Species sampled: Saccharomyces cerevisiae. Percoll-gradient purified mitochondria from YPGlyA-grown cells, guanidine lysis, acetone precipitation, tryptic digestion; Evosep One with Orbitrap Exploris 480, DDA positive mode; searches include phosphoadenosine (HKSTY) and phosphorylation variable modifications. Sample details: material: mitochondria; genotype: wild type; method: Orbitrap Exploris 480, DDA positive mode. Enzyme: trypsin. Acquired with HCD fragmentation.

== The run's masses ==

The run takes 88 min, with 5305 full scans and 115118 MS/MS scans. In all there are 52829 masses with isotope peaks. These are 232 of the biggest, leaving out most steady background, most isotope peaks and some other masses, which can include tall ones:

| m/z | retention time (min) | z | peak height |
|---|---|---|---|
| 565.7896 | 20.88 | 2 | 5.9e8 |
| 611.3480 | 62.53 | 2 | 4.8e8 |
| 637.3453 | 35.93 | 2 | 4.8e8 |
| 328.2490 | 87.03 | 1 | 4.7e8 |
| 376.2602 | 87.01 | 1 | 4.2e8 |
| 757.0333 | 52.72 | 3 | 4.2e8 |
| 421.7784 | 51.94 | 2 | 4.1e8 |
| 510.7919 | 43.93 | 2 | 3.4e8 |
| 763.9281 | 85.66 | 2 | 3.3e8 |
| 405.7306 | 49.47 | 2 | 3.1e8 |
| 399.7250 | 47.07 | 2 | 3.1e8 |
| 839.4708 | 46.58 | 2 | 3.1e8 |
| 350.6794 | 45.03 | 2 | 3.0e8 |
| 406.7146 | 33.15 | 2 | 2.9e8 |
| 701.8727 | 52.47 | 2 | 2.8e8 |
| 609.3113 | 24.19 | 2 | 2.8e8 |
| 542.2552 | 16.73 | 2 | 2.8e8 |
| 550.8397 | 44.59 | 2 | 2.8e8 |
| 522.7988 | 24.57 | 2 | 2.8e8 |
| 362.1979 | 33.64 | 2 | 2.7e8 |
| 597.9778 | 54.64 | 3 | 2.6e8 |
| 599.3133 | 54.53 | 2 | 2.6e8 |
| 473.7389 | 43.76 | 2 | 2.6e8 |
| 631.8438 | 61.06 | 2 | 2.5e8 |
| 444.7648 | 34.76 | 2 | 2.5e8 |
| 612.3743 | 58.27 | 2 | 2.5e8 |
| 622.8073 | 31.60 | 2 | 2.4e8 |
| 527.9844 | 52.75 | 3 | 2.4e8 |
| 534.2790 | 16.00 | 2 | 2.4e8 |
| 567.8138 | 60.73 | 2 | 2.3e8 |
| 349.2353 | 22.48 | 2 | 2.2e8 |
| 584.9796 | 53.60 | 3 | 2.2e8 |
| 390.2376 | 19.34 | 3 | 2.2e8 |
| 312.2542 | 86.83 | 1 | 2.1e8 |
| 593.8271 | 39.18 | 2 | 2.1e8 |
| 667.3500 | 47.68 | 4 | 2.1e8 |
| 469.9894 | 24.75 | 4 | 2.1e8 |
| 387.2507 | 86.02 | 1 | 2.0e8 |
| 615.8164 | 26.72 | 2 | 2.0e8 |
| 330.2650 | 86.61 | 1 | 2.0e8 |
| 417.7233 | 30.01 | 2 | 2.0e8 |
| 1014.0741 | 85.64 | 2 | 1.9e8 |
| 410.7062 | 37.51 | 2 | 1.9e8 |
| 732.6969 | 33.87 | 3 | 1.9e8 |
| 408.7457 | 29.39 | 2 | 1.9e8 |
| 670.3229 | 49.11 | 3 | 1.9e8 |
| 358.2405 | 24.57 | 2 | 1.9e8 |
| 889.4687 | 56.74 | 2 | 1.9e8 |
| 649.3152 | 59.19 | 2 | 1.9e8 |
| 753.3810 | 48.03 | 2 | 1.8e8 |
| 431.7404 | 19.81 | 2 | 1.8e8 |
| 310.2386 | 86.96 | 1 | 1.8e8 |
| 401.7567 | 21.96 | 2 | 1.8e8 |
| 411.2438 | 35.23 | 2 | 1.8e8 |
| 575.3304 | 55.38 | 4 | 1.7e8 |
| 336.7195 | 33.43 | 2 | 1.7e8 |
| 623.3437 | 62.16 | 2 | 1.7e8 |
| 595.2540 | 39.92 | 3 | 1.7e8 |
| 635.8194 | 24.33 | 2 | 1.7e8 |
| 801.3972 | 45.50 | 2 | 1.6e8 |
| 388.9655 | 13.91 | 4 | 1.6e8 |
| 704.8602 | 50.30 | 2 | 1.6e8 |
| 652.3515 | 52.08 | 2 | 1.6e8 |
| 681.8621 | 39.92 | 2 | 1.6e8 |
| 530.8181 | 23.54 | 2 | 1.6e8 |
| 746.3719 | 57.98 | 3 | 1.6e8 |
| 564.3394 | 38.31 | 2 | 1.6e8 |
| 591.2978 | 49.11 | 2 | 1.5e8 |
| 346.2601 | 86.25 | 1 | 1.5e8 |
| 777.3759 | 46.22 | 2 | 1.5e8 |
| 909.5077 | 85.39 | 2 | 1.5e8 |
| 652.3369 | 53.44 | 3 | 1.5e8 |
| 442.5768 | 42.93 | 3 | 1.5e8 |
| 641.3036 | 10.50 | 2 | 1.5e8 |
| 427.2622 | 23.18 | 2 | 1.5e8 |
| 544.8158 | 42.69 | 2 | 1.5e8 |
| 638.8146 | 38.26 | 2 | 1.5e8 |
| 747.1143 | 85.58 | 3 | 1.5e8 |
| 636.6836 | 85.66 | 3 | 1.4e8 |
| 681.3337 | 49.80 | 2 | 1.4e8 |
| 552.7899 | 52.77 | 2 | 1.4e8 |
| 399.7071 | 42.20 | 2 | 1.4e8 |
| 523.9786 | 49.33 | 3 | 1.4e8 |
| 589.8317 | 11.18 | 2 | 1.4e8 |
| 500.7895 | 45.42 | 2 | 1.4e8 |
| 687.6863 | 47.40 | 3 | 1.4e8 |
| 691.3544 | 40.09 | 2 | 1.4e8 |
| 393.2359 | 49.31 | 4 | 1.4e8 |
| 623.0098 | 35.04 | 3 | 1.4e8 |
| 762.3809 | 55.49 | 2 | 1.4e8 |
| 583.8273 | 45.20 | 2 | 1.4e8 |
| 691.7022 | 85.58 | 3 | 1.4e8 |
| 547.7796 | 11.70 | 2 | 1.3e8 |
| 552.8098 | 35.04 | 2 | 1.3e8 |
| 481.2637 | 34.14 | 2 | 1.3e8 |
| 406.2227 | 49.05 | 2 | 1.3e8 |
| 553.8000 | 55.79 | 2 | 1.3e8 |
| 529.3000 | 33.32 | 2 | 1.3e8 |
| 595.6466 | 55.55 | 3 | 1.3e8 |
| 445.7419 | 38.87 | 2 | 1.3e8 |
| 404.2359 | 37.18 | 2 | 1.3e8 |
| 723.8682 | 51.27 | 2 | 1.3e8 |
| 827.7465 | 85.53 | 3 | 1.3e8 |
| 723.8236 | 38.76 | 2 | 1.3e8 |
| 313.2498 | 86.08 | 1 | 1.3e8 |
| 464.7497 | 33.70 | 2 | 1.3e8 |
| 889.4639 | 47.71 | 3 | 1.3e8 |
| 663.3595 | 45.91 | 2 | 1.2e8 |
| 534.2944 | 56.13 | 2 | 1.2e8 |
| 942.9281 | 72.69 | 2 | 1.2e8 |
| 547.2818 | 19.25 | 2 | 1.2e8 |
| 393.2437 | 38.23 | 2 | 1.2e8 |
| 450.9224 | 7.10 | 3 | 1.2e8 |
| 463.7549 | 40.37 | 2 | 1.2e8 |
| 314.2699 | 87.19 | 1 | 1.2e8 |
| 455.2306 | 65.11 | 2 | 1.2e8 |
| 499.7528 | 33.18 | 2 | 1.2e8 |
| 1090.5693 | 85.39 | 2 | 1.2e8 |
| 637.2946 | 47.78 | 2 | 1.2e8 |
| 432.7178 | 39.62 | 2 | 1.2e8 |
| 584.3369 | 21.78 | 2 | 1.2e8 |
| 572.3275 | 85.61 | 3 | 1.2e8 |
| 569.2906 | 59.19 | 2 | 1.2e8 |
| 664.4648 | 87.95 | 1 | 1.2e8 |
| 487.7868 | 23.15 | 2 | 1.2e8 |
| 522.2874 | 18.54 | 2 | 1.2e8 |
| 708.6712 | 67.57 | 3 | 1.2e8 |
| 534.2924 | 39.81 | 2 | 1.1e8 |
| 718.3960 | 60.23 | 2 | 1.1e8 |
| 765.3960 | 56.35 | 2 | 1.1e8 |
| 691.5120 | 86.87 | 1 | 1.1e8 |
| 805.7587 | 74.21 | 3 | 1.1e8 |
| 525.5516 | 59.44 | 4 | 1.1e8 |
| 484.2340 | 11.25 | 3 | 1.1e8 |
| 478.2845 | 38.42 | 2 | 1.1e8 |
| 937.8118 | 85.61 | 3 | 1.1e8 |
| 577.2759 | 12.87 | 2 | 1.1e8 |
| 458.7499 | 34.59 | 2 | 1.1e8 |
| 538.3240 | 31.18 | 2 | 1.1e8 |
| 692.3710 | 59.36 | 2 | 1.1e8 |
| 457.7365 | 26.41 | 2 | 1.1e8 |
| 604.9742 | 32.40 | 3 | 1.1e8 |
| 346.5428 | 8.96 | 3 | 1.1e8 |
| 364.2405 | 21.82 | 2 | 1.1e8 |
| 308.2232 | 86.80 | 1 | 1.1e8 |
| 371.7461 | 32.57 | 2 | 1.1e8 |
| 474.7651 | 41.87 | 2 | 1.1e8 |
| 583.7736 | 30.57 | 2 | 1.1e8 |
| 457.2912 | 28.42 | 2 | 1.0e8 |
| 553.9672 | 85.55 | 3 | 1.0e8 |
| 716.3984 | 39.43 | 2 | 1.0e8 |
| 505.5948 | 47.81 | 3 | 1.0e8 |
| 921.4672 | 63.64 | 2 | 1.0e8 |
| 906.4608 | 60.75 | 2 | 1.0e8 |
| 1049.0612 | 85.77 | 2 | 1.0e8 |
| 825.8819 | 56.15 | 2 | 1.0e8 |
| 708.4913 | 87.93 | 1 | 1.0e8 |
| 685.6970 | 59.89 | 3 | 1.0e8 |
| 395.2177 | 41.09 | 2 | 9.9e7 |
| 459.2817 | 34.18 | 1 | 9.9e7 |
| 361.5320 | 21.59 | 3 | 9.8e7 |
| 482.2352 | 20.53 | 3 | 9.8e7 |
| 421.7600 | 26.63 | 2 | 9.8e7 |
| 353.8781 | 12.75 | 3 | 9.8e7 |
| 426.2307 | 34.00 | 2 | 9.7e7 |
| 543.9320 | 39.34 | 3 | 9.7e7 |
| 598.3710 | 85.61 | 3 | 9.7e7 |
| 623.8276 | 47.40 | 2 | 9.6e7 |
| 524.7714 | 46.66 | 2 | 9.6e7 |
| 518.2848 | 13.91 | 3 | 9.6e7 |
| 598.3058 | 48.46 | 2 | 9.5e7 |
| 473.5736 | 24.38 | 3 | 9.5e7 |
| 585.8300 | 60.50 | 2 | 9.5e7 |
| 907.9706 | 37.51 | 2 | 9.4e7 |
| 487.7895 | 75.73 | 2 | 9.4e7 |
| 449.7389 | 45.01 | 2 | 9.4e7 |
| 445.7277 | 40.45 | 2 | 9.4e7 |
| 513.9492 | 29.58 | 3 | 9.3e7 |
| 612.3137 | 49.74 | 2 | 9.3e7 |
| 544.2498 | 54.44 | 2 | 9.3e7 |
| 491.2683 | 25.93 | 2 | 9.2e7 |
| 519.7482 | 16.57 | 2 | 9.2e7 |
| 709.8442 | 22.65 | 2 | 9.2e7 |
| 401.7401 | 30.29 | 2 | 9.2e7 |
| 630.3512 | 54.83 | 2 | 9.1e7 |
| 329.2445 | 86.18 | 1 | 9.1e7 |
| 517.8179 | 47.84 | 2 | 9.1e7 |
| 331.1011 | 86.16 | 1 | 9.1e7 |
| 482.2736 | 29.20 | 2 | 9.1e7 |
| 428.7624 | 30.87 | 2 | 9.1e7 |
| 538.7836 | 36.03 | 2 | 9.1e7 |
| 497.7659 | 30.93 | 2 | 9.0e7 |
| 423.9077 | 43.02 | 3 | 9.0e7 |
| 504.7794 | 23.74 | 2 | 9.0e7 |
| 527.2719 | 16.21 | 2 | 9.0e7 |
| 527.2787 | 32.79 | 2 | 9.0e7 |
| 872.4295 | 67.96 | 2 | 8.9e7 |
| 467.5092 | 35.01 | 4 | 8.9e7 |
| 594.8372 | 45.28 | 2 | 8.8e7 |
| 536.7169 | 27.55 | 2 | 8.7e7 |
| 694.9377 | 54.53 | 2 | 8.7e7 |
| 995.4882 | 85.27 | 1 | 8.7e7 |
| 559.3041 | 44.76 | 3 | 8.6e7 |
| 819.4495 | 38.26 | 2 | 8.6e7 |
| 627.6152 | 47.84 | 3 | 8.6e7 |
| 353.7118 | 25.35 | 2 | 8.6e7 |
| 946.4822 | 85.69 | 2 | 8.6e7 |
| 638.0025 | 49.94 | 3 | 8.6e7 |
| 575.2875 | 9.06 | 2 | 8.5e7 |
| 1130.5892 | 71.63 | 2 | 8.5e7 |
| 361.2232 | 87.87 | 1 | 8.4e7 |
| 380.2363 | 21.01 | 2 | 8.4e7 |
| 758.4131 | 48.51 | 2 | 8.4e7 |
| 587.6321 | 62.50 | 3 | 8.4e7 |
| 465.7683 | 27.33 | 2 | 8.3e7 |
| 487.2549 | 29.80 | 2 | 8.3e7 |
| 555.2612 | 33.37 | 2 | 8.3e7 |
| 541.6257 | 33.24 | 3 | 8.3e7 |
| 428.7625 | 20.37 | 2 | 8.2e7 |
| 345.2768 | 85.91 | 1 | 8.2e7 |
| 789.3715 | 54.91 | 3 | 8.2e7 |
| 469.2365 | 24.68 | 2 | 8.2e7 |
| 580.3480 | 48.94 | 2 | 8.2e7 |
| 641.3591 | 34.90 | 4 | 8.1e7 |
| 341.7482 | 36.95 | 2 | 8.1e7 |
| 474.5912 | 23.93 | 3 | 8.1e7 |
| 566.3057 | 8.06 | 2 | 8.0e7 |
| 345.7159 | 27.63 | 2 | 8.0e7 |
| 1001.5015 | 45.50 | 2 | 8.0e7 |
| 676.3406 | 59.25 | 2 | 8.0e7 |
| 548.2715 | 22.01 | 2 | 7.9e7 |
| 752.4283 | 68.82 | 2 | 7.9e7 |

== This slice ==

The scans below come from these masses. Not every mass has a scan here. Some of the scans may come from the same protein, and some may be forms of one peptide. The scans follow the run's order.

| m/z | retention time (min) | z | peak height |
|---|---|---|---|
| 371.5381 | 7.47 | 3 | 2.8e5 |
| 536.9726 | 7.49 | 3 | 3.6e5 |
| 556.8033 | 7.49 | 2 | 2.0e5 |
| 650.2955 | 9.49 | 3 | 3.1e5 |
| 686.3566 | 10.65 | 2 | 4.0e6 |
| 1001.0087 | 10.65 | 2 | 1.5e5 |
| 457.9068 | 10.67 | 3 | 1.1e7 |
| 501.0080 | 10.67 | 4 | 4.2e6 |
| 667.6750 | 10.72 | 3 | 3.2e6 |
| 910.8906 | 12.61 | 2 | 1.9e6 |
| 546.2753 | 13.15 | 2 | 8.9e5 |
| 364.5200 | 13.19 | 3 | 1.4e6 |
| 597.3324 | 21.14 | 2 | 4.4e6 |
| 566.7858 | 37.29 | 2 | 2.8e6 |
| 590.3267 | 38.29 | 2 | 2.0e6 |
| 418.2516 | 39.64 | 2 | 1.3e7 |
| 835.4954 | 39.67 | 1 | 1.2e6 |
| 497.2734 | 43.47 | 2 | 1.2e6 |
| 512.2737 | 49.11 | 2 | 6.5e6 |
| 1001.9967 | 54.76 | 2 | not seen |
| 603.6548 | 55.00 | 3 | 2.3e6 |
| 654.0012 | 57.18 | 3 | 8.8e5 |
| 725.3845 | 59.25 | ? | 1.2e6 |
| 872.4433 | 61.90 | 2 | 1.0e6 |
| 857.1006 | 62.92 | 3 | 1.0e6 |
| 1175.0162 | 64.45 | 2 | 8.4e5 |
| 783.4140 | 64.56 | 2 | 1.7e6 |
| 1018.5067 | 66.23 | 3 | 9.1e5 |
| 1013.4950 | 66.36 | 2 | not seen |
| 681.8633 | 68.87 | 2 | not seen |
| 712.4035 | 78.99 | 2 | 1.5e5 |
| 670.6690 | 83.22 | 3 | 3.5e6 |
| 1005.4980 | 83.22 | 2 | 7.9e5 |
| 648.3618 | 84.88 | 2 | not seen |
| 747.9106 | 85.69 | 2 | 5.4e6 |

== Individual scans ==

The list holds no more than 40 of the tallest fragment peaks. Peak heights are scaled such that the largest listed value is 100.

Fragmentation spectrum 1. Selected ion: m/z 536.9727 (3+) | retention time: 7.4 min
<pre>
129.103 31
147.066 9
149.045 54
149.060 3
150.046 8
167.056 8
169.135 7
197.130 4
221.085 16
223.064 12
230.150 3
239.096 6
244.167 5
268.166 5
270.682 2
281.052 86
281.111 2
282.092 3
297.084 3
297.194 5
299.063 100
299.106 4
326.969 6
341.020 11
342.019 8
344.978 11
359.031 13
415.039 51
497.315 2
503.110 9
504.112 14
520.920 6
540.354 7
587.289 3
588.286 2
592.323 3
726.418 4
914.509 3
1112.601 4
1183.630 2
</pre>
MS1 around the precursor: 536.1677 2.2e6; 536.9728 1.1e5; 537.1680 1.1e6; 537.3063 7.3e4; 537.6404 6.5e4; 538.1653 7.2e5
Annotated peaks: y2+ = 244.167, y5+ = 540.354, y5++ = 270.682, y7+ = 726.418, y9+ = 914.509, y11+ = 1112.601, y12+ = 1183.630, y12++ = 592.323, b2+ = 230.150, b5+ = 497.315, y1-H2O+ = 129.103
Possible sequences:
  TKPVAPTSTDAPAKPK, probability 90%
Protein: Mitochondrial distribution and morphology protein 38 (MDM38, Q08179)

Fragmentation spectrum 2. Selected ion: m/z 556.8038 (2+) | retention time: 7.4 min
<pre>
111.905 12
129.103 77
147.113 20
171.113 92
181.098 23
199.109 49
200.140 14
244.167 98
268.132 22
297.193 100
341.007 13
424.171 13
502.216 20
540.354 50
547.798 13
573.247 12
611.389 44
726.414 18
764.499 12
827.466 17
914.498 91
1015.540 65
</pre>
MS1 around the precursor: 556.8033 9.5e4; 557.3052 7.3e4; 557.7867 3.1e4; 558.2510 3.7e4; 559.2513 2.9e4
Compared with scan 1, this peptide measures about 496.30 Da lighter. The two peak together, so the shorter may have broken off the longer in the ion source. Shared peaks include that scan's y2+, y5+, y7+ and y9+.
Annotated peaks: y1+ = 147.113, y2+ = 244.167, y5+ = 540.354, y6+ = 611.389, y7+ = 726.414, y8+ = 827.466, y9+ = 914.498, y10+ = 1015.540, b2+ = 199.109, b5+ = 502.216, y1-H2O+ = 129.103, b2-H2O+ = 181.098, b3-H2O+ = 268.132, a2+ = 171.113, p-H2O++ = 547.798, internal AK = 200.140, internal PAK = 297.193
Possible sequences:
  PTSTDAPAKPK, probability 99%
Protein: Mitochondrial distribution and morphology protein 38 (MDM38, Q08179)

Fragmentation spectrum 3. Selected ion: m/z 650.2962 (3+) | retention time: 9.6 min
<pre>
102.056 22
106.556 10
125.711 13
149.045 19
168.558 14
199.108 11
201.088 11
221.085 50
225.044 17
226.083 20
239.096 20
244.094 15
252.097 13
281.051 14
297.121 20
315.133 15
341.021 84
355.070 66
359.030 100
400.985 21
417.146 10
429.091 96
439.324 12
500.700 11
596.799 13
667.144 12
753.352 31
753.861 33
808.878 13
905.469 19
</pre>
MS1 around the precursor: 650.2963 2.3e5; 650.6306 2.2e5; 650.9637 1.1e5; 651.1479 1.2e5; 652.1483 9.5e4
Annotated peaks: y8+ = 905.469, y11++ = 596.799, y14++ = 753.352, b2+ = 244.094, b3+ = 315.133, y15-H2O++ = 808.878, b2-H2O+ = 226.083, b3-H2O+ = 297.121, a1+ = 102.056, y14++ M+1 = 753.861
Possible sequences:
  ENAEPTDSAEATEAEEKK, probability 90%
Protein: Mitochondrial distribution and morphology protein 38 (MDM38, Q08179)

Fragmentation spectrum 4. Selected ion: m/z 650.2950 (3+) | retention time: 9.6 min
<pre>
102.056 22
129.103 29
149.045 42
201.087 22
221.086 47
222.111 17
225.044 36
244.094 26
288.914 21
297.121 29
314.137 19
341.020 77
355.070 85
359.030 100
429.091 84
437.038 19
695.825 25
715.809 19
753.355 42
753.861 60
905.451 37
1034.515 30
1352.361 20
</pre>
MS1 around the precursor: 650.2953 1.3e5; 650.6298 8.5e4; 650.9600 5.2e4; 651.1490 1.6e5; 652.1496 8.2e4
Same precursor as scan 3 and at about the same time. The peaks in common include that scan's b2+, y8+ and y14++.
Annotated peaks: y8+ = 905.451, y9+ = 1034.515, y14++ = 753.355, b2+ = 244.094, y1-H2O+ = 129.103, y13-H2O++ = 695.825, b3-H2O+ = 297.121, a1+ = 102.056, internal PTD = 314.137, y14++ M+1 = 753.861
Possible sequences:
  ENAEPTDSAEATEAEEKK, probability 60%
Protein: Mitochondrial distribution and morphology protein 38 (MDM38, Q08179), if the peptide is right

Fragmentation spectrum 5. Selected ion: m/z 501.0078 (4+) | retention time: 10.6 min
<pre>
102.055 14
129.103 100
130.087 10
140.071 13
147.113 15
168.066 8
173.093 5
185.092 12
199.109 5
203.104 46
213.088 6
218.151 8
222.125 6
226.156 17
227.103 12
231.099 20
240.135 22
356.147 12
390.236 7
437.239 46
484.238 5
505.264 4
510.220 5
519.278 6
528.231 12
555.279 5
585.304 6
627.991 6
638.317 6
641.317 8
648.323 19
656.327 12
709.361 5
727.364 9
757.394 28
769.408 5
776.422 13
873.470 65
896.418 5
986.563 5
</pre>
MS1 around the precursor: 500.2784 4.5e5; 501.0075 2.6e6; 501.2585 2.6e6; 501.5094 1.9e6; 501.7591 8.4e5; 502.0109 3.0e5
Annotated peaks: y1+ = 147.113, y2+ = 218.151, y4+ = 390.236, y5+ = 519.278, y6+ = 648.323, y7+ = 776.422, y8+ = 873.470, y8++ = 437.239, y9+ = 986.563, y14++ = 757.394, y14+++ = 505.264, b2+ = 231.099, y1-H2O+ = 129.103, y1-NH3+ = 130.087, b2-H2O+ = 213.088, a2+ = 203.104, internal TA = 173.093, internal PE-CO = 199.109, internal KP = 226.156, internal PE = 227.103, internal PEE = 356.147, internal PEETA = 528.231, internal PKEEA = 555.279, internal PEETAI = 641.317, internal PKEEAT = 656.327, Imm-E = 102.055
Possible sequences:
  TEEKPEETAIPKEEATAK, probability 99%
Protein: Mitochondrial distribution and morphology protein 38 (MDM38, Q08179)

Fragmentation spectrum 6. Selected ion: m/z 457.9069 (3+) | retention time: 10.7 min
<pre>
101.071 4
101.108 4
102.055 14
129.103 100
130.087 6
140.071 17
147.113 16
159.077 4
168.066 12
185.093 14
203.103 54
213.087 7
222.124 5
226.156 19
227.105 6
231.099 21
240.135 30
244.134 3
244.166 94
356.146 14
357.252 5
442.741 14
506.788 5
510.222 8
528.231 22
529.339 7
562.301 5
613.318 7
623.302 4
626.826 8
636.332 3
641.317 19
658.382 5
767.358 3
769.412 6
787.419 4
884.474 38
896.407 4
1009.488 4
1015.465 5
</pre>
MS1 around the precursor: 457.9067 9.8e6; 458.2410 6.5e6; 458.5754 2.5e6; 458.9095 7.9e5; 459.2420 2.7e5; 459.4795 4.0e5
Relative to scan 5, this peptide measures about 629.30 Da lighter. The peaks in common include scan 5's b2+ and y1+. Moved by the same mass, divided by the ion's charge: that scan's y8+ to 244.166 (y2+ here), y9+ to 357.252 (y3+ here), y14++ to 442.741 (y8++ here).
Annotated peaks: y1+ = 147.113, y2+ = 244.166, y3+ = 357.252, y5+ = 529.339, y6+ = 658.382, y7+ = 787.419, y8+ = 884.474, y8++ = 442.741, y9++ = 506.788, b2+ = 231.099, b9+ = 1015.465, y1-H2O+ = 129.103, y1-NH3+ = 130.087, y2-H2O+ = 226.156, y7-H2O+ = 769.412, y10-H2O++ = 562.301, y11-H2O++ = 626.826, b2-H2O+ = 213.087, a2+ = 203.103, internal PE = 227.105, internal PEE = 356.146, internal PEETA = 528.231, internal PEETAI = 641.317, Imm-K = 101.108, Imm-E = 102.055
Possible sequences:
  TEEKPEETAIPK, probability 99%
Protein: Mitochondrial distribution and morphology protein 38 (MDM38, Q08179)

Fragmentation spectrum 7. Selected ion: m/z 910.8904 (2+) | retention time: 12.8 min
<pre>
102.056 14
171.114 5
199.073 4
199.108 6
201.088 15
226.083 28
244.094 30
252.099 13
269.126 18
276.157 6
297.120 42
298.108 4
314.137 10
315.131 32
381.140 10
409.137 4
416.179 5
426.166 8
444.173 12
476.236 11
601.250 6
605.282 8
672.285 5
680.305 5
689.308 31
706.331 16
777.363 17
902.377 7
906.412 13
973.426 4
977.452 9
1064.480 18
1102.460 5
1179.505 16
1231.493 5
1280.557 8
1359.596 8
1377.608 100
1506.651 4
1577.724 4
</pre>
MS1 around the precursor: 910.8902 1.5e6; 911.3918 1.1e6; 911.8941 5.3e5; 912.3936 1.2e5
Against scan 3, the neutral mass is about 128.10 Da lighter. The peaks in common include scan 3's b2+ and b3+. Shifted by that mass, divided by the ion's charge: that scan's y8+ to 777.363 (y7+ here), y14++ to 689.308 (y13++ here).
Annotated peaks: y2+ = 276.157, y4+ = 476.236, y5+ = 605.282, y6+ = 706.331, y7+ = 777.363, y8+ = 906.412, y9+ = 977.452, y10+ = 1064.480, y11+ = 1179.505, y12+ = 1280.557, y13+ = 1377.608, y13++ = 689.308, y14+ = 1506.651, b2+ = 244.094, b3+ = 315.131, b4+ = 444.173, y13-H2O+ = 1359.596, y13-H2O++ = 680.305, b2-H2O+ = 226.083, b3-H2O+ = 297.120, b3-NH3+ = 298.108, b4-H2O+ = 426.166, a1+ = 102.056, a4+ = 416.179, p-NH3++ = 902.377, internal PT-CO = 171.114, internal PT = 199.108, internal AE = 201.088, internal PTD = 314.137, internal PTDSAE = 601.250
Possible sequences:
  ENAEPTDSAEATEAEEK, probability 99%
Protein: Mitochondrial distribution and morphology protein 38 (MDM38, Q08179)

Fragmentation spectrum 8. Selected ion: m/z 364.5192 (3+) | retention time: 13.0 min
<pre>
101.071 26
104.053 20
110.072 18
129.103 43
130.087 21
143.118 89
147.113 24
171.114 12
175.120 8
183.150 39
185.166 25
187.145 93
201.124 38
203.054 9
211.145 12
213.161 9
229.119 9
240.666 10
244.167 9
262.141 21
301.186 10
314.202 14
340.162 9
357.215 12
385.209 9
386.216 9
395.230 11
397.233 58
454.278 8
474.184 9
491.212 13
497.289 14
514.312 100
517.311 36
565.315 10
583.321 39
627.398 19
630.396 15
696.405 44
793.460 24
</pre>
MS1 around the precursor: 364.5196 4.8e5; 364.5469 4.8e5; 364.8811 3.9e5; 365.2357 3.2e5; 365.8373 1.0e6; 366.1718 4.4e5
Annotated peaks: y1+ = 147.113, y2+ = 262.141, y4+ = 491.212, b3+ = 357.215, y1-H2O+ = 129.103, y1-NH3+ = 130.087, y4-NH3+ = 474.184, b5-H2O+ = 583.321, Imm-M = 104.053
Possible sequences:
  LKDIMNDDK, probability 98%
Protein: Mitochondrial distribution and morphology protein 38 (MDM38, Q08179)

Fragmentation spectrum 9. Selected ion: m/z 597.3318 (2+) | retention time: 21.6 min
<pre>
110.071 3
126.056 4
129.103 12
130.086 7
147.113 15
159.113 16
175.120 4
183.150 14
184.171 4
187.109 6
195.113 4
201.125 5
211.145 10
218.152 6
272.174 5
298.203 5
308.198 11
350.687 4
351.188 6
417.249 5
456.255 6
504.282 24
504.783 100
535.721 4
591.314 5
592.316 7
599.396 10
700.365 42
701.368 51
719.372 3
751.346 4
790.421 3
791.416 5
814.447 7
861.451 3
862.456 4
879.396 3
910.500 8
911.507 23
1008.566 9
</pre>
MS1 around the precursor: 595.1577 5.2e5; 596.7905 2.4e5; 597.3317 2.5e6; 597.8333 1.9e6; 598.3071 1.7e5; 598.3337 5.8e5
Annotated peaks: y1+ = 147.113, y2+ = 218.152, y4+ = 417.249, y7+ = 700.365, y7++ = 350.687, y9+ = 910.500, y10++ = 504.282, b2+ = 187.109, y1-H2O+ = 129.103, y1-NH3+ = 130.086, y2-NH3+ = 201.125, a2+ = 159.113, internal PPI = 308.198, internal PPIPAD = 591.314
Possible sequences:
  SVPPIPADQAAK, probability 99%
Protein: Mitochondrial distribution and morphology protein 38 (MDM38, Q08179)

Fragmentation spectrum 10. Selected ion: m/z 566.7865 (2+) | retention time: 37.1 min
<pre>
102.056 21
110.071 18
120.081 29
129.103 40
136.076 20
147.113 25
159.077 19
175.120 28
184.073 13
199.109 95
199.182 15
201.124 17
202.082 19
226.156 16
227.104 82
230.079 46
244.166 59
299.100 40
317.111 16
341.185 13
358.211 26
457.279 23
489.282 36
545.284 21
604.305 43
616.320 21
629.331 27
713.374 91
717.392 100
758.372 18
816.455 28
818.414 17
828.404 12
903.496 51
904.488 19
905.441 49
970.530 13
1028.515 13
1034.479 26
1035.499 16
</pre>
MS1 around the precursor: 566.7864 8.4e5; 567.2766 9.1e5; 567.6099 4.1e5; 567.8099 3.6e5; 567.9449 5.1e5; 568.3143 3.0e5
Annotated peaks: y1+ = 175.120, y4+ = 489.282, y5+ = 604.305, y6+ = 717.392, y7+ = 816.455, y8+ = 903.496, b2+ = 230.079, b3+ = 317.111, y3-NH3+ = 358.211, b3-H2O+ = 299.100, a2+ = 202.082
Possible sequences:
  NDSVLDNLSR, probability 99%
Protein: Mitochondrial distribution and morphology protein 38 (MDM38, Q08179)

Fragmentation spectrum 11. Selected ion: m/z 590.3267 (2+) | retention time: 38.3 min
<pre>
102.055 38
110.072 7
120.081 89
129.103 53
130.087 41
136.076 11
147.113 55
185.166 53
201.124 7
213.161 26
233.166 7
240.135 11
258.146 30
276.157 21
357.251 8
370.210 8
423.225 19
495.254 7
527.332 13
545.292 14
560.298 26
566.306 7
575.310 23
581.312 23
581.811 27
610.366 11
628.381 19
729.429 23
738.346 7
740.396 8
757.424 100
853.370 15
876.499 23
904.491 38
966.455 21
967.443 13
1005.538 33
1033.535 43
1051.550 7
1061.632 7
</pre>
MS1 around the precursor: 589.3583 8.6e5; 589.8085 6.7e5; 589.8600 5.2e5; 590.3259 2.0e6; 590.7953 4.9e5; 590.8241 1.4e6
Annotated peaks: y1+ = 147.113, y2+ = 276.157, y3+ = 423.225, b5+ = 527.332, b6+ = 628.381, b7+ = 757.424, b8+ = 904.491, b9+ = 1033.535, y1-H2O+ = 129.103, y1-NH3+ = 130.087, y2-H2O+ = 258.146, y9-H2O+ = 1005.538, b6-H2O+ = 610.366, b7-NH3+ = 740.396, b7-H2O++ = 370.210, a7+ = 729.429, a8+ = 876.499, p-NH3++ = 581.811, internal IS = 201.124, Imm-E = 102.055, Imm-F = 120.081
Possible sequences:
  RGISLTEFEK, probability 99%
Protein: Uncharacterized protein YDL157C, mitochondrial (YDL157C, Q12082)

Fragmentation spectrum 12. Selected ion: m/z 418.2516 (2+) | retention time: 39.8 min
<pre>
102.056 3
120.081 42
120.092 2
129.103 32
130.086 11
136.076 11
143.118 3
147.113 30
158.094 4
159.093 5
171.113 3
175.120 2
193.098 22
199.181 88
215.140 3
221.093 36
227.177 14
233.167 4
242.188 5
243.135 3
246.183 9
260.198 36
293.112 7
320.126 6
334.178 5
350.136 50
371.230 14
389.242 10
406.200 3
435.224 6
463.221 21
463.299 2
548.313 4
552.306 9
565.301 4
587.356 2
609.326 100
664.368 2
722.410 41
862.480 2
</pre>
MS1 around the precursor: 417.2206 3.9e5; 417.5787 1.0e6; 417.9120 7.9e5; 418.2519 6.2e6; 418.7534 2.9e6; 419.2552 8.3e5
Annotated peaks: y1+ = 147.113, y2+ = 260.198, y3+ = 389.242, y4+ = 552.306, y5+ = 609.326, y6+ = 722.410, b2+ = 227.177, y1-H2O+ = 129.103, y1-NH3+ = 130.086, y2-H2O+ = 242.188, y3-H2O+ = 371.230, a2+ = 199.181, internal LG-CO = 143.118, internal LG = 171.113, internal GY-CO = 193.098, internal EI-CO = 215.140, internal GY = 221.093, internal EI = 243.135, internal YE = 293.112, internal LGY = 334.178, internal GYE = 350.136, internal YEI = 406.200, internal LGYE = 463.221, Imm-E = 102.056, Imm-Y = 136.076
Possible sequences:
  LLGYEIK, probability 98%
Protein: Mitochondrial distribution and morphology protein 38 (MDM38, Q08179) (or a close relative)

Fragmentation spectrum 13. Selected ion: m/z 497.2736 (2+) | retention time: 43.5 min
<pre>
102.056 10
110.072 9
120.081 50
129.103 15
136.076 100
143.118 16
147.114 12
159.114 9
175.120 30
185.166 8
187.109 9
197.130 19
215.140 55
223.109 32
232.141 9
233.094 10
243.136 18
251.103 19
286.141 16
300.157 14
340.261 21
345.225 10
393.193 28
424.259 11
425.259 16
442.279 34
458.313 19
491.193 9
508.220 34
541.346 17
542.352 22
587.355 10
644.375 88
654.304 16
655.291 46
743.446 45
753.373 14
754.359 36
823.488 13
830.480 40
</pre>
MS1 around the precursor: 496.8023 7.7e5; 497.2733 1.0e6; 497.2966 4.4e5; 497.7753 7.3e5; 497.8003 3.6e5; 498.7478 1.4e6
Annotated peaks: y1+ = 175.120, y2+ = 232.141, y3+ = 345.225, y4+ = 458.313, y5+ = 587.355, y6+ = 644.375, y7+ = 743.446, y8+ = 830.480, b2+ = 251.103, b2-H2O+ = 233.094, a2+ = 223.109, internal SV-CO = 159.114, internal SV = 187.109, internal EI-CO = 215.140, internal EI = 243.136, internal VGE = 286.141, internal GEI = 300.157, Imm-E = 102.056, Imm-Y = 136.076
Possible sequences:
  YSVGEIIGR, probability 99%
Protein: ATP synthase subunit g, mitochondrial (ATP20, Q12233)

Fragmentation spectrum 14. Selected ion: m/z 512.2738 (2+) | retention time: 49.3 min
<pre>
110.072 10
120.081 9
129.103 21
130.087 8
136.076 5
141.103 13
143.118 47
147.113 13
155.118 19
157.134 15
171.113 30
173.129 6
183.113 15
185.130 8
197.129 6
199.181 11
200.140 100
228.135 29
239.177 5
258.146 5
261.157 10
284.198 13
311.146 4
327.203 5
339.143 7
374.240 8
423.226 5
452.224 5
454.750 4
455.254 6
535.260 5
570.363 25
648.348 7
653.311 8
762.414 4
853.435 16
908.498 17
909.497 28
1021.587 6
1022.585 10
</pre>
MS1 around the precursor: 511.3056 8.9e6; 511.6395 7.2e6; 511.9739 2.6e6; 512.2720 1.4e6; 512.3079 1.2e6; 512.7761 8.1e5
Annotated peaks: y1+ = 147.113, y3+ = 423.226, y5+ = 653.311, y7+ = 853.435, b2+ = 171.113, b3+ = 258.146, y1-H2O+ = 129.103, y1-NH3+ = 130.087, a2+ = 143.118, Imm-F = 120.081
Possible sequences:
  GISLTEFEK, probability 99%
Protein: Uncharacterized protein YDL157C, mitochondrial (YDL157C, Q12082)

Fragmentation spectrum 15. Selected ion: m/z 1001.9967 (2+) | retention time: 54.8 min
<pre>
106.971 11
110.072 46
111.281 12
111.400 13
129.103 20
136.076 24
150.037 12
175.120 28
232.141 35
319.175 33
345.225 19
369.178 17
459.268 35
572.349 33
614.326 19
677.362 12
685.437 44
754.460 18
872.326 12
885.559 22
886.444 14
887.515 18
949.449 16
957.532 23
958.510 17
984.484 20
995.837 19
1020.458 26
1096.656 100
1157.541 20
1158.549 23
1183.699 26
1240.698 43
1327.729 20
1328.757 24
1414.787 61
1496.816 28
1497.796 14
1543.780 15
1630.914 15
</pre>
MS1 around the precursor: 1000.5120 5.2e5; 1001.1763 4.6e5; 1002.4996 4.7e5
Annotated peaks: y1+ = 175.120, y2+ = 232.141, y3+ = 345.225, y4+ = 459.268, y5+ = 572.349, y6+ = 685.437, y8+ = 885.559, y10+ = 1096.656, y11+ = 1183.699, y12+ = 1240.698, y13+ = 1327.729, y14+ = 1414.787, y15+ = 1543.780
Possible sequences:
  SGGGNSESSGSPNSLLLNIGR, probability 99%
Protein: Prohibitin-1 (PHB1, P40961)

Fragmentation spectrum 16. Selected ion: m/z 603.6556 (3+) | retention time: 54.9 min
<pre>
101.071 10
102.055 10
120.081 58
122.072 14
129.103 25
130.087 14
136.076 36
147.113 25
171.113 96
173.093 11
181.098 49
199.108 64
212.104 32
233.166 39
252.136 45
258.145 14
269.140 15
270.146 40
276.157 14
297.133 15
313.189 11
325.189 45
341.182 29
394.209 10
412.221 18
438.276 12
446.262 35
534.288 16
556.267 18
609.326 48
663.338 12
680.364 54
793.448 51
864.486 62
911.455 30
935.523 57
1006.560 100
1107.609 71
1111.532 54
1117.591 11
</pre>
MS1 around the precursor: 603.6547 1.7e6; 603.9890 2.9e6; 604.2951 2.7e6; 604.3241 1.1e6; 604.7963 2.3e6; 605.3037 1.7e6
Annotated peaks: y1+ = 147.113, y5+ = 534.288, y6+ = 663.338, y10+ = 1111.532, y10++ = 556.267, y1-H2O+ = 129.103, y1-NH3+ = 130.087, b8-H2O+ = 864.486, a2+ = 233.166, internal PNL = 325.189, internal PNLL = 438.276, Imm-E = 102.055, Imm-F = 120.081, Imm-Y = 136.076
Possible sequences:
  LFPNLLPSTYESGKDK, probability 90%
Protein: Mitochondrial distribution and morphology protein 38 (MDM38, Q08179)

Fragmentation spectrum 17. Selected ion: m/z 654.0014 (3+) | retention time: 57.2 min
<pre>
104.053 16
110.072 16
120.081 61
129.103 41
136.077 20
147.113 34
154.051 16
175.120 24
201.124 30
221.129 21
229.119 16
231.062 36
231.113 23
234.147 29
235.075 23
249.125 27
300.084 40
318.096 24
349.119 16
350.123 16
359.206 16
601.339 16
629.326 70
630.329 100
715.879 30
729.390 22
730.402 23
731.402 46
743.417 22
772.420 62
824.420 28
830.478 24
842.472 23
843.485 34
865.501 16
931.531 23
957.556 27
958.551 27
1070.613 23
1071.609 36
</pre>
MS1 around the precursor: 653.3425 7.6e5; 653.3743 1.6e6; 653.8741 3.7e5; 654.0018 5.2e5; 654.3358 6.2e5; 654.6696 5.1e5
Annotated peaks: y1+ = 147.113, y2+ = 234.147, y11++ = 601.339, y13++ = 715.879, y14++ = 772.420, b2+ = 231.062, b3+ = 318.096, y1-H2O+ = 129.103, y7-H2O+ = 730.402, b3-H2O+ = 300.084, Imm-M = 104.053
Possible sequences:
  N[Deamidated]DSVLDNLSRPQLAAMSK, probability 90%
Protein: Mitochondrial distribution and morphology protein 38 (MDM38, Q08179)

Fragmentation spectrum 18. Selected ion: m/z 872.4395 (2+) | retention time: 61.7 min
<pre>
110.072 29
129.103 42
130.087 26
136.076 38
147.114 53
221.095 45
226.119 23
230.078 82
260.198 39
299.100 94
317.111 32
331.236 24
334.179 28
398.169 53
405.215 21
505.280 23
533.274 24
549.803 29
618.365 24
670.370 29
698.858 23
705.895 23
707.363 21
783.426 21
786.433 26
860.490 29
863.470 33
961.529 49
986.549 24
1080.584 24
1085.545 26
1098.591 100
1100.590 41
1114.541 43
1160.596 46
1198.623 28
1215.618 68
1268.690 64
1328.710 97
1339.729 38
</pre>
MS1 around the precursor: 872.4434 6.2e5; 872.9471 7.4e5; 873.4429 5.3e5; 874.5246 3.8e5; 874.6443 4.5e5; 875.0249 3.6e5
Relative to scan 10, this peptide measures about 611.31 Da heavier. Shared peaks include scan 10's b2+ and b3+. Moved by the same mass: scan 10's y1+ to 786.433 (y7+ here), y4+ to 1100.590 (y10+ here), y5+ to 1215.618 (y11+ here), y6+ to 1328.710 (y12+ here).
Annotated peaks: y2+ = 221.095, y4+ = 405.215, y5+ = 533.274, y7+ = 786.433, y9+ = 986.549, y10+ = 1100.590, y11+ = 1215.618, y12+ = 1328.710, b2+ = 230.078, b3+ = 317.111, b10+ = 1114.541, b3-H2O+ = 299.100, b4-H2O+ = 398.169, internal PQ = 226.119
Possible sequences:
  NDSVLDNLSRPQLAAM, probability 99%
Protein: Mitochondrial distribution and morphology protein 38 (MDM38, Q08179)

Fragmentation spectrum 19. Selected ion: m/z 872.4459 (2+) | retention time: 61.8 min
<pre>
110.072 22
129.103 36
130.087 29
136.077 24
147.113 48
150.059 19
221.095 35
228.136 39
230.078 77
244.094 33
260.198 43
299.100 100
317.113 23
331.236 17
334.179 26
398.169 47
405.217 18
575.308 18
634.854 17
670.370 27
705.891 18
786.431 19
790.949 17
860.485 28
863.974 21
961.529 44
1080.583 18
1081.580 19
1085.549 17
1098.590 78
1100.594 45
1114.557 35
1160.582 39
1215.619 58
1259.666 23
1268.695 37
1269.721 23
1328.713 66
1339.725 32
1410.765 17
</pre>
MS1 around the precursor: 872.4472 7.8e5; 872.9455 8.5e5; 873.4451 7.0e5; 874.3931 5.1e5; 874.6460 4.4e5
Same precursor as scan 18 and at about the same time. The peaks in common include scan 18's b3+, b10+, y2+, y4+, y7+, y10+, y11+ and y12+.
Annotated peaks: y1+ = 150.059, y2+ = 221.095, y4+ = 405.217, y7+ = 786.431, y10+ = 1100.594, y11+ = 1215.619, y12+ = 1328.713, b2+ = 230.078, b3+ = 317.113, b10+ = 1114.557, y13-NH3+ = 1410.765, b3-H2O+ = 299.100, b4-H2O+ = 398.169, internal NL = 228.136
Possible sequences:
  NDSVLDNLSRPQLAAM, probability 99%
Protein: Mitochondrial distribution and morphology protein 38 (MDM38, Q08179)

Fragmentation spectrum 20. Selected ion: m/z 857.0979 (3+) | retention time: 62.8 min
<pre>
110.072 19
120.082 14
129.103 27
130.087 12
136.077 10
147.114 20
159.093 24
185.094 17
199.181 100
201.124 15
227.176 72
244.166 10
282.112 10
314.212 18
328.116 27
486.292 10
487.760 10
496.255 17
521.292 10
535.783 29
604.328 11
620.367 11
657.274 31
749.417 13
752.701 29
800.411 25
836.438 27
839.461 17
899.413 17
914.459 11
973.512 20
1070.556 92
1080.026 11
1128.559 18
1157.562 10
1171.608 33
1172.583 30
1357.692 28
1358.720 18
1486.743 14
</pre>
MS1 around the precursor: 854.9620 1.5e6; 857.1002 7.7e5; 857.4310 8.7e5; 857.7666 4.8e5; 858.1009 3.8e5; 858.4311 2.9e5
Annotated peaks: y1+ = 147.114, y5+ = 521.292, y6+ = 620.367, y7+ = 749.417, y8+ = 836.438, y9+ = 973.512, y10+ = 1070.556, y10++ = 535.783, y11+ = 1171.608, y12+ = 1357.692, y13+ = 1486.743, y14++ = 800.411, y16++ = 914.459, y19++ = 1080.026, y20++ = 1128.559, y20+++ = 752.701, b2+ = 227.176, b3+ = 314.212, y1-H2O+ = 129.103, y1-NH3+ = 130.087, a2+ = 199.181, internal SP = 185.094, internal LS = 201.124, internal PDD = 328.116, internal PDDTLD = 657.274, Imm-H = 110.072, Imm-W = 159.093
Possible sequences:
  LLSPDDTLDLEWTPHSEVSSSLK, probability 99%
Protein: Tafazzin (TAZ1, Q06510)

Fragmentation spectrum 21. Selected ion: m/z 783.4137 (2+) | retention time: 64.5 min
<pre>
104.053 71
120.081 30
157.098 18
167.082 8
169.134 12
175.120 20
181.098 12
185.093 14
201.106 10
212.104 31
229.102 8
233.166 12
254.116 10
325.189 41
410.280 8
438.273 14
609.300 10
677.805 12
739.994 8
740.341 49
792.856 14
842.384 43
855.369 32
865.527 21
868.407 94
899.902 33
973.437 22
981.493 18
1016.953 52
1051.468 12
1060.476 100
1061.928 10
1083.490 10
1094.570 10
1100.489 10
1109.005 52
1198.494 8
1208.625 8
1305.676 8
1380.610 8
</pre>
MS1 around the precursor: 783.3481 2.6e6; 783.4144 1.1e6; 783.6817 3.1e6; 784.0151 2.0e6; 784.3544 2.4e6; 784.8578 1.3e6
Annotated peaks: y8+ = 868.407, y9+ = 981.493, y10+ = 1094.570, y11+ = 1208.625, y12+ = 1305.676, a2+ = 233.166, Imm-F = 120.081
Possible sequences:
  LFPNLLPSTYESGK, probability 90%
Protein: Mitochondrial distribution and morphology protein 38 (MDM38, Q08179)
Probable co-eluting peptide: MPSSFDVTERDLDDMTFGER [z=3] - y1+ = 175.120, b2+ = 229.102, y5+ = 609.300, y6+ = 740.341, y7+ = 855.369, y9+ = 1083.490

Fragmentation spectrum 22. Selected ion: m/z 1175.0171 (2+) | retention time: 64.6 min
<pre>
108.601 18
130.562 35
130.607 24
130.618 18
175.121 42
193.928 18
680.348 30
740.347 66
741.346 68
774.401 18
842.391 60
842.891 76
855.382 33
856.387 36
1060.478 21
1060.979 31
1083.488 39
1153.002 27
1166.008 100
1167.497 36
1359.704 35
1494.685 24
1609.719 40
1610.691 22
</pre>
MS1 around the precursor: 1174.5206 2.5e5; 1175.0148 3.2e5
Annotated peaks: no ion series assigned
Possible sequences: unidentified

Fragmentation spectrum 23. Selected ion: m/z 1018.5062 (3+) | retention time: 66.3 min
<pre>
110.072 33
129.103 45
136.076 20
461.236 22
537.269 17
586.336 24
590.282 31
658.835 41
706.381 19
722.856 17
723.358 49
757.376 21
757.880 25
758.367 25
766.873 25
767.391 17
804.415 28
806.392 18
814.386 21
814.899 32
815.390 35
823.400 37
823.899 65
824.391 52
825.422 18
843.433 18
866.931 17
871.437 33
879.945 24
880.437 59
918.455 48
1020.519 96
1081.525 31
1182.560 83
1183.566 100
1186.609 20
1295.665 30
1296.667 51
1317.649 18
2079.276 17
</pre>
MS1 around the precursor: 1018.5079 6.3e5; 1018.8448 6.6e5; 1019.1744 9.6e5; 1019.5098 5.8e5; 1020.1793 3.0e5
Annotated peaks: y4+ = 461.236, y5+ = 590.282, y7+ = 804.415, y8+ = 918.455, y9+ = 1081.525, y10+ = 1182.560, y11+ = 1295.665, b6+ = 706.381, b7+ = 843.433, b9++ = 537.269, b10+ = 1186.609, b12++ = 722.856, b14++ = 823.400, b15++ = 879.945, y1-H2O+ = 129.103, b7-H2O+ = 825.422, b13-H2O++ = 757.376, b14-H2O++ = 814.386, b15-NH3++ = 871.437, Imm-H = 110.072, Imm-Y = 136.076, b13-H2O++ M+1 = 757.880, b14++ M+1 = 823.899, y10+ M+1 = 1183.566
Possible sequences:
  KTSEFLHETLEESNLITYNTIENAEK, probability 99%
Protein: Mitochondrial distribution and morphology protein 38 (MDM38, Q08179)

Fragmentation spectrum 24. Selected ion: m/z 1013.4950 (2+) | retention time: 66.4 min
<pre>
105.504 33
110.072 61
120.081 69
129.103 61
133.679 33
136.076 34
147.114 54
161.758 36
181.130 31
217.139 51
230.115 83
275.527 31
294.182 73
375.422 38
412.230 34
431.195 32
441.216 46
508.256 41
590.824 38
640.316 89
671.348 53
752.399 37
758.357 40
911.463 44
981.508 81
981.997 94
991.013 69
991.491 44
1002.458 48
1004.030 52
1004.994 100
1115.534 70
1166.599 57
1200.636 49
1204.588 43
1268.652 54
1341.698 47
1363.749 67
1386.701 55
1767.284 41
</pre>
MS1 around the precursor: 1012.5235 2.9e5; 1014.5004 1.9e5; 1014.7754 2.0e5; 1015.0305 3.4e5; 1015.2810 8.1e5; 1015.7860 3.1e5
Annotated peaks: y1+ = 147.114, y2+ = 294.182, y3+ = 441.216, y5+ = 640.316, y8+ = 911.463, b6+ = 758.357, b9+ = 1115.534, y1-H2O+ = 129.103, a2+ = 217.139, p-NH3++ = 1004.994, Imm-H = 110.072, Imm-F = 120.081
Possible sequences:
  IMTFQHDEISAIAQM[Oxidation]FK, probability 90%
Protein: Mitochondrial distribution and morphology protein 38 (MDM38, Q08179)

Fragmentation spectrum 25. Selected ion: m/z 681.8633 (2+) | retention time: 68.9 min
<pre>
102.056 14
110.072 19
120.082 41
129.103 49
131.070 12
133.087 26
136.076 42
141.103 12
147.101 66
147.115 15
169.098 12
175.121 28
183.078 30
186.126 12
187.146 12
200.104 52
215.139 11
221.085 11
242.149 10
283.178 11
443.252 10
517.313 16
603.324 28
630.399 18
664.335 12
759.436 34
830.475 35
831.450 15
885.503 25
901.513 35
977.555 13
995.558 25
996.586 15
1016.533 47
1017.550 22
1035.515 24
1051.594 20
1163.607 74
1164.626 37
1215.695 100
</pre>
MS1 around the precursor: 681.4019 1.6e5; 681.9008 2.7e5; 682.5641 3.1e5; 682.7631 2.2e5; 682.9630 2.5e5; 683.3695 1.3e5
Annotated peaks: y1+ = 175.121, y4+ = 517.313, y5+ = 630.399, y6+ = 759.436, y7+ = 830.475, y8+ = 901.513, y9+ = 1016.533, y10+ = 1163.607, b2+ = 200.104, b2-NH3+ = 183.078, Imm-E = 102.056, Imm-F = 120.082
Possible sequences:
  AQFDAAELITQR, probability 90%
Protein: Prohibitin-1 (PHB1, P40961)

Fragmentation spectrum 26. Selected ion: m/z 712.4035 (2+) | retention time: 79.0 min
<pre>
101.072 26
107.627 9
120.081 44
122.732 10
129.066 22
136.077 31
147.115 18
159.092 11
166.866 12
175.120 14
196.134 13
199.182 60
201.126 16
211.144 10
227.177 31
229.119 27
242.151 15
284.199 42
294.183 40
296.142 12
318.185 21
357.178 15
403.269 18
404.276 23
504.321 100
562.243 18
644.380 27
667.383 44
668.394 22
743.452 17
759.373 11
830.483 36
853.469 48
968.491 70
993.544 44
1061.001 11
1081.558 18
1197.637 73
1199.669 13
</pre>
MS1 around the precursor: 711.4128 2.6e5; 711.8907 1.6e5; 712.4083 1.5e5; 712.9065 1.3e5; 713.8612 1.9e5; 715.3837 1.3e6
Compared with scan 13, this peptide measures about 430.26 Da heavier. Recurring here: that scan's y1+, y6+, y7+ and y8+.
Annotated peaks: y1+ = 175.120, y6+ = 644.380, y7+ = 743.452, y8+ = 830.483, y9+ = 993.544, y11+ = 1197.637, b2+ = 227.177, b3+ = 284.199, a2+ = 199.182, internal IGF = 318.185, Imm-F = 120.081, Imm-Y = 136.077
Possible sequences:
  LIGFYSVGEIIGR, probability 99%
Protein: ATP synthase subunit g, mitochondrial (ATP20, Q12233)

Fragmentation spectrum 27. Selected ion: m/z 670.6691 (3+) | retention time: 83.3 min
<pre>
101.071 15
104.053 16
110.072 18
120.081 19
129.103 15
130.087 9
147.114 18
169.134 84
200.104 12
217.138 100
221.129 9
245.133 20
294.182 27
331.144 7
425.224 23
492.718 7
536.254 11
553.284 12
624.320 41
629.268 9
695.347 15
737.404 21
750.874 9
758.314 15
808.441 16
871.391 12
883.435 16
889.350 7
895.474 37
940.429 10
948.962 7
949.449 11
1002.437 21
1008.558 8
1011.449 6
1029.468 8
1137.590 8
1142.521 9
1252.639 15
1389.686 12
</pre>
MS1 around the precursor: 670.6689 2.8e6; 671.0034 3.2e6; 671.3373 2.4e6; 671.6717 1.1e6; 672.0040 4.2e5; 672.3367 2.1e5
Compared with scan 24, this peptide measures about 15.99 Da lighter. Recurring here: scan 24's y1+ and y2+. Shifted by that mass: scan 24's y3+ to 425.224, y5+ to 624.320, y8+ to 895.474.
Annotated peaks: y1+ = 147.114, y2+ = 294.182, y3+ = 425.224, y4+ = 553.284, y5+ = 624.320, y6+ = 737.404, y7+ = 808.441, y8+ = 895.474, y9+ = 1008.558, y10+ = 1137.590, y11+ = 1252.639, y12+ = 1389.686, y12++ = 695.347, y15++ = 883.435, y16++ = 948.962, b2+ = 245.133, b8+ = 1002.437, y1-H2O+ = 129.103, y1-NH3+ = 130.087, y4-NH3+ = 536.254, b8-H2O++ = 492.718, a2+ = 217.138, internal AQ = 200.104, internal AQM = 331.144, Imm-Q = 101.071, Imm-M = 104.053, Imm-H = 110.072, Imm-F = 120.081
Possible sequences:
  IMTFQHDEISAIAQMFK, probability 99%
Protein: Mitochondrial distribution and morphology protein 38 (MDM38, Q08179)

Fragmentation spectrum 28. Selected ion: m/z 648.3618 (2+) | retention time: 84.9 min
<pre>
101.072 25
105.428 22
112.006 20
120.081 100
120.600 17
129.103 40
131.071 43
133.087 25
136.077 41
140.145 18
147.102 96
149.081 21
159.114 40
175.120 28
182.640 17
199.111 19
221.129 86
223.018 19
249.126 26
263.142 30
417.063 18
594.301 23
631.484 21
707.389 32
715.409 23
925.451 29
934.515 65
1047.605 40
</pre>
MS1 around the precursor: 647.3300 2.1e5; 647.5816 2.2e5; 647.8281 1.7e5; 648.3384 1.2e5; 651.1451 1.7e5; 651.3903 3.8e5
Annotated peaks: y1+ = 175.120, y5+ = 594.301, y6+ = 707.389, y9+ = 934.515, y10+ = 1047.605, b2+ = 249.126, a2+ = 221.129, Imm-F = 120.081
Possible sequences:
  TFIGGIISAFNR, probability 90%
Protein: Sec sixty-one protein homolog (SSH1, P38353)

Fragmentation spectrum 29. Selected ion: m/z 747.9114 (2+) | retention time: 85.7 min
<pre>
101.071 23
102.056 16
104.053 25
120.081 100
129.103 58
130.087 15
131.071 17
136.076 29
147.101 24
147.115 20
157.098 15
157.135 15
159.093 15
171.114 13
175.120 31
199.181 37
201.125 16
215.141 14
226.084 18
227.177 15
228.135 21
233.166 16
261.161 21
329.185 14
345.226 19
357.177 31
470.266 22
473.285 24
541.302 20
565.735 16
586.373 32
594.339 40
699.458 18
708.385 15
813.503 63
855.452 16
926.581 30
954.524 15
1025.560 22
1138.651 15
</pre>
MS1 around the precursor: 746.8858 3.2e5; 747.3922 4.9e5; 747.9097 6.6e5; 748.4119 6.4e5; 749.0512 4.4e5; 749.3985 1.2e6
Annotated peaks: y1+ = 175.120, y5+ = 594.339, y6+ = 708.385, y7+ = 855.452, y8+ = 954.524, y9+ = 1025.560, y10+ = 1138.651, b3+ = 357.177, b4+ = 470.266, b5+ = 541.302, b2-H2O+ = 226.084, a1+ = 102.056, a3+ = 329.185, Imm-Q = 101.071, Imm-F = 120.081
Possible sequences:
  [Acetyl]-SNILAVFNPPPQR, probability 99%
Protein: Uncharacterized protein YDL157C, mitochondrial (YDL157C, Q12082)

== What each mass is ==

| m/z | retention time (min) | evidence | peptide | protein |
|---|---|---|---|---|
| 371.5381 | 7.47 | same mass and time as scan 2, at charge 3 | PTSTDAPAKPK | MDM38 |
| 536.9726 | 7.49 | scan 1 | TKPVAPTSTDAPAKPK | MDM38 |
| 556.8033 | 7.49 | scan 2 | PTSTDAPAKPK | MDM38 |
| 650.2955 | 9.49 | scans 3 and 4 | ENAEPTDSAEATEAEEKK | MDM38 |
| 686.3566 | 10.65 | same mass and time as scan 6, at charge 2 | TEEKPEETAIPK | MDM38 |
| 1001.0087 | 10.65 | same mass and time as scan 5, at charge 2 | TEEKPEETAIPKEEATAK | MDM38 |
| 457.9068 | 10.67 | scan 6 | TEEKPEETAIPK | MDM38 |
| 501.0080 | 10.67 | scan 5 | TEEKPEETAIPKEEATAK | MDM38 |
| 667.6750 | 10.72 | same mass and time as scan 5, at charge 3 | TEEKPEETAIPKEEATAK | MDM38 |
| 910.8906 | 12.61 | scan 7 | ENAEPTDSAEATEAEEK | MDM38 |
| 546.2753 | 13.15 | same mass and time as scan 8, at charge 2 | LKDIMNDDK | MDM38 |
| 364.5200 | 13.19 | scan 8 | LKDIMNDDK | MDM38 |
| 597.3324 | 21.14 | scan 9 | SVPPIPADQAAK | MDM38 |
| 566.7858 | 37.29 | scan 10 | NDSVLDNLSR | MDM38 |
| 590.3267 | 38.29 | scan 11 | RGISLTEFEK | YDL157C |
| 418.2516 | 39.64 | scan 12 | LLGYEIK | MDM38 (or a close relative) |
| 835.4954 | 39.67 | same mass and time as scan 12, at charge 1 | LLGYEIK | MDM38 (or a close relative) |
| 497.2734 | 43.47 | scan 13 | YSVGEIIGR | ATP20 |
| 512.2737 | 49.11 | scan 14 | GISLTEFEK | YDL157C |
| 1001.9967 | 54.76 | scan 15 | SGGGNSESSGSPNSLLLNIGR | PHB1 |
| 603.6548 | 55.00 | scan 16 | LFPNLLPSTYESGKDK | MDM38 |
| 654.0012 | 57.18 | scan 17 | N[Deamidated]DSVLDNLSRPQLAAMSK | MDM38 |
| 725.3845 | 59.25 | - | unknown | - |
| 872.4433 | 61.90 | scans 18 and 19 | NDSVLDNLSRPQLAAM | MDM38 |
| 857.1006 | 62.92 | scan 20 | LLSPDDTLDLEWTPHSEVSSSLK | TAZ1 |
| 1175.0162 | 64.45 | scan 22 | unknown | - |
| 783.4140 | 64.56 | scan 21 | LFPNLLPSTYESGK | MDM38 |
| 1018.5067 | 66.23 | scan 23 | KTSEFLHETLEESNLITYNTIENAEK | MDM38 |
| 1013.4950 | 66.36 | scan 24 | IMTFQHDEISAIAQM[Oxidation]FK | MDM38 |
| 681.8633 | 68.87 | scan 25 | AQFDAAELITQR | PHB1 |
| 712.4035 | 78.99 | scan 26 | LIGFYSVGEIIGR | ATP20 |
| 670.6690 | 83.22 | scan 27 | IMTFQHDEISAIAQMFK | MDM38 |
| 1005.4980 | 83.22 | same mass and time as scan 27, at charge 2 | IMTFQHDEISAIAQMFK | MDM38 |
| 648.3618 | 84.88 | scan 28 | TFIGGIISAFNR | SSH1 |
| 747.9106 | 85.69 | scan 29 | [Acetyl]-SNILAVFNPPPQR | YDL157C |

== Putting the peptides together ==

- Scans 1, 2, 3, 5, 6, 7, 8, 9, 10, 12, 16, 17, 18, 19, 21, 23, 24 and 27: 16 peptides of Mitochondrial distribution and morphology protein 38 (MDM38, Q08179). These scans cover residues 65-80, 100-106, 161-176, 189-214, 233-267, 288-296, 437-454, 489-506 and 555-566 of its 573 residues. 1 of the peptides could also come from a close relative. Scan 4 may belong here too.
- Scans 11, 14 and 29: 3 peptides of Uncharacterized protein YDL157C, mitochondrial (YDL157C, Q12082). These scans cover residues 2-14 and 57-66 of its 118 residues.
- Scans 13 and 26: 2 peptides of ATP synthase subunit g, mitochondrial (ATP20, Q12233). These scans cover residues 94-106 of its 115 residues.
- Scans 15 and 25: 2 peptides of Prohibitin-1 (PHB1, P40961). These scans cover residues 134-145 and 267-287 of its 287 residues.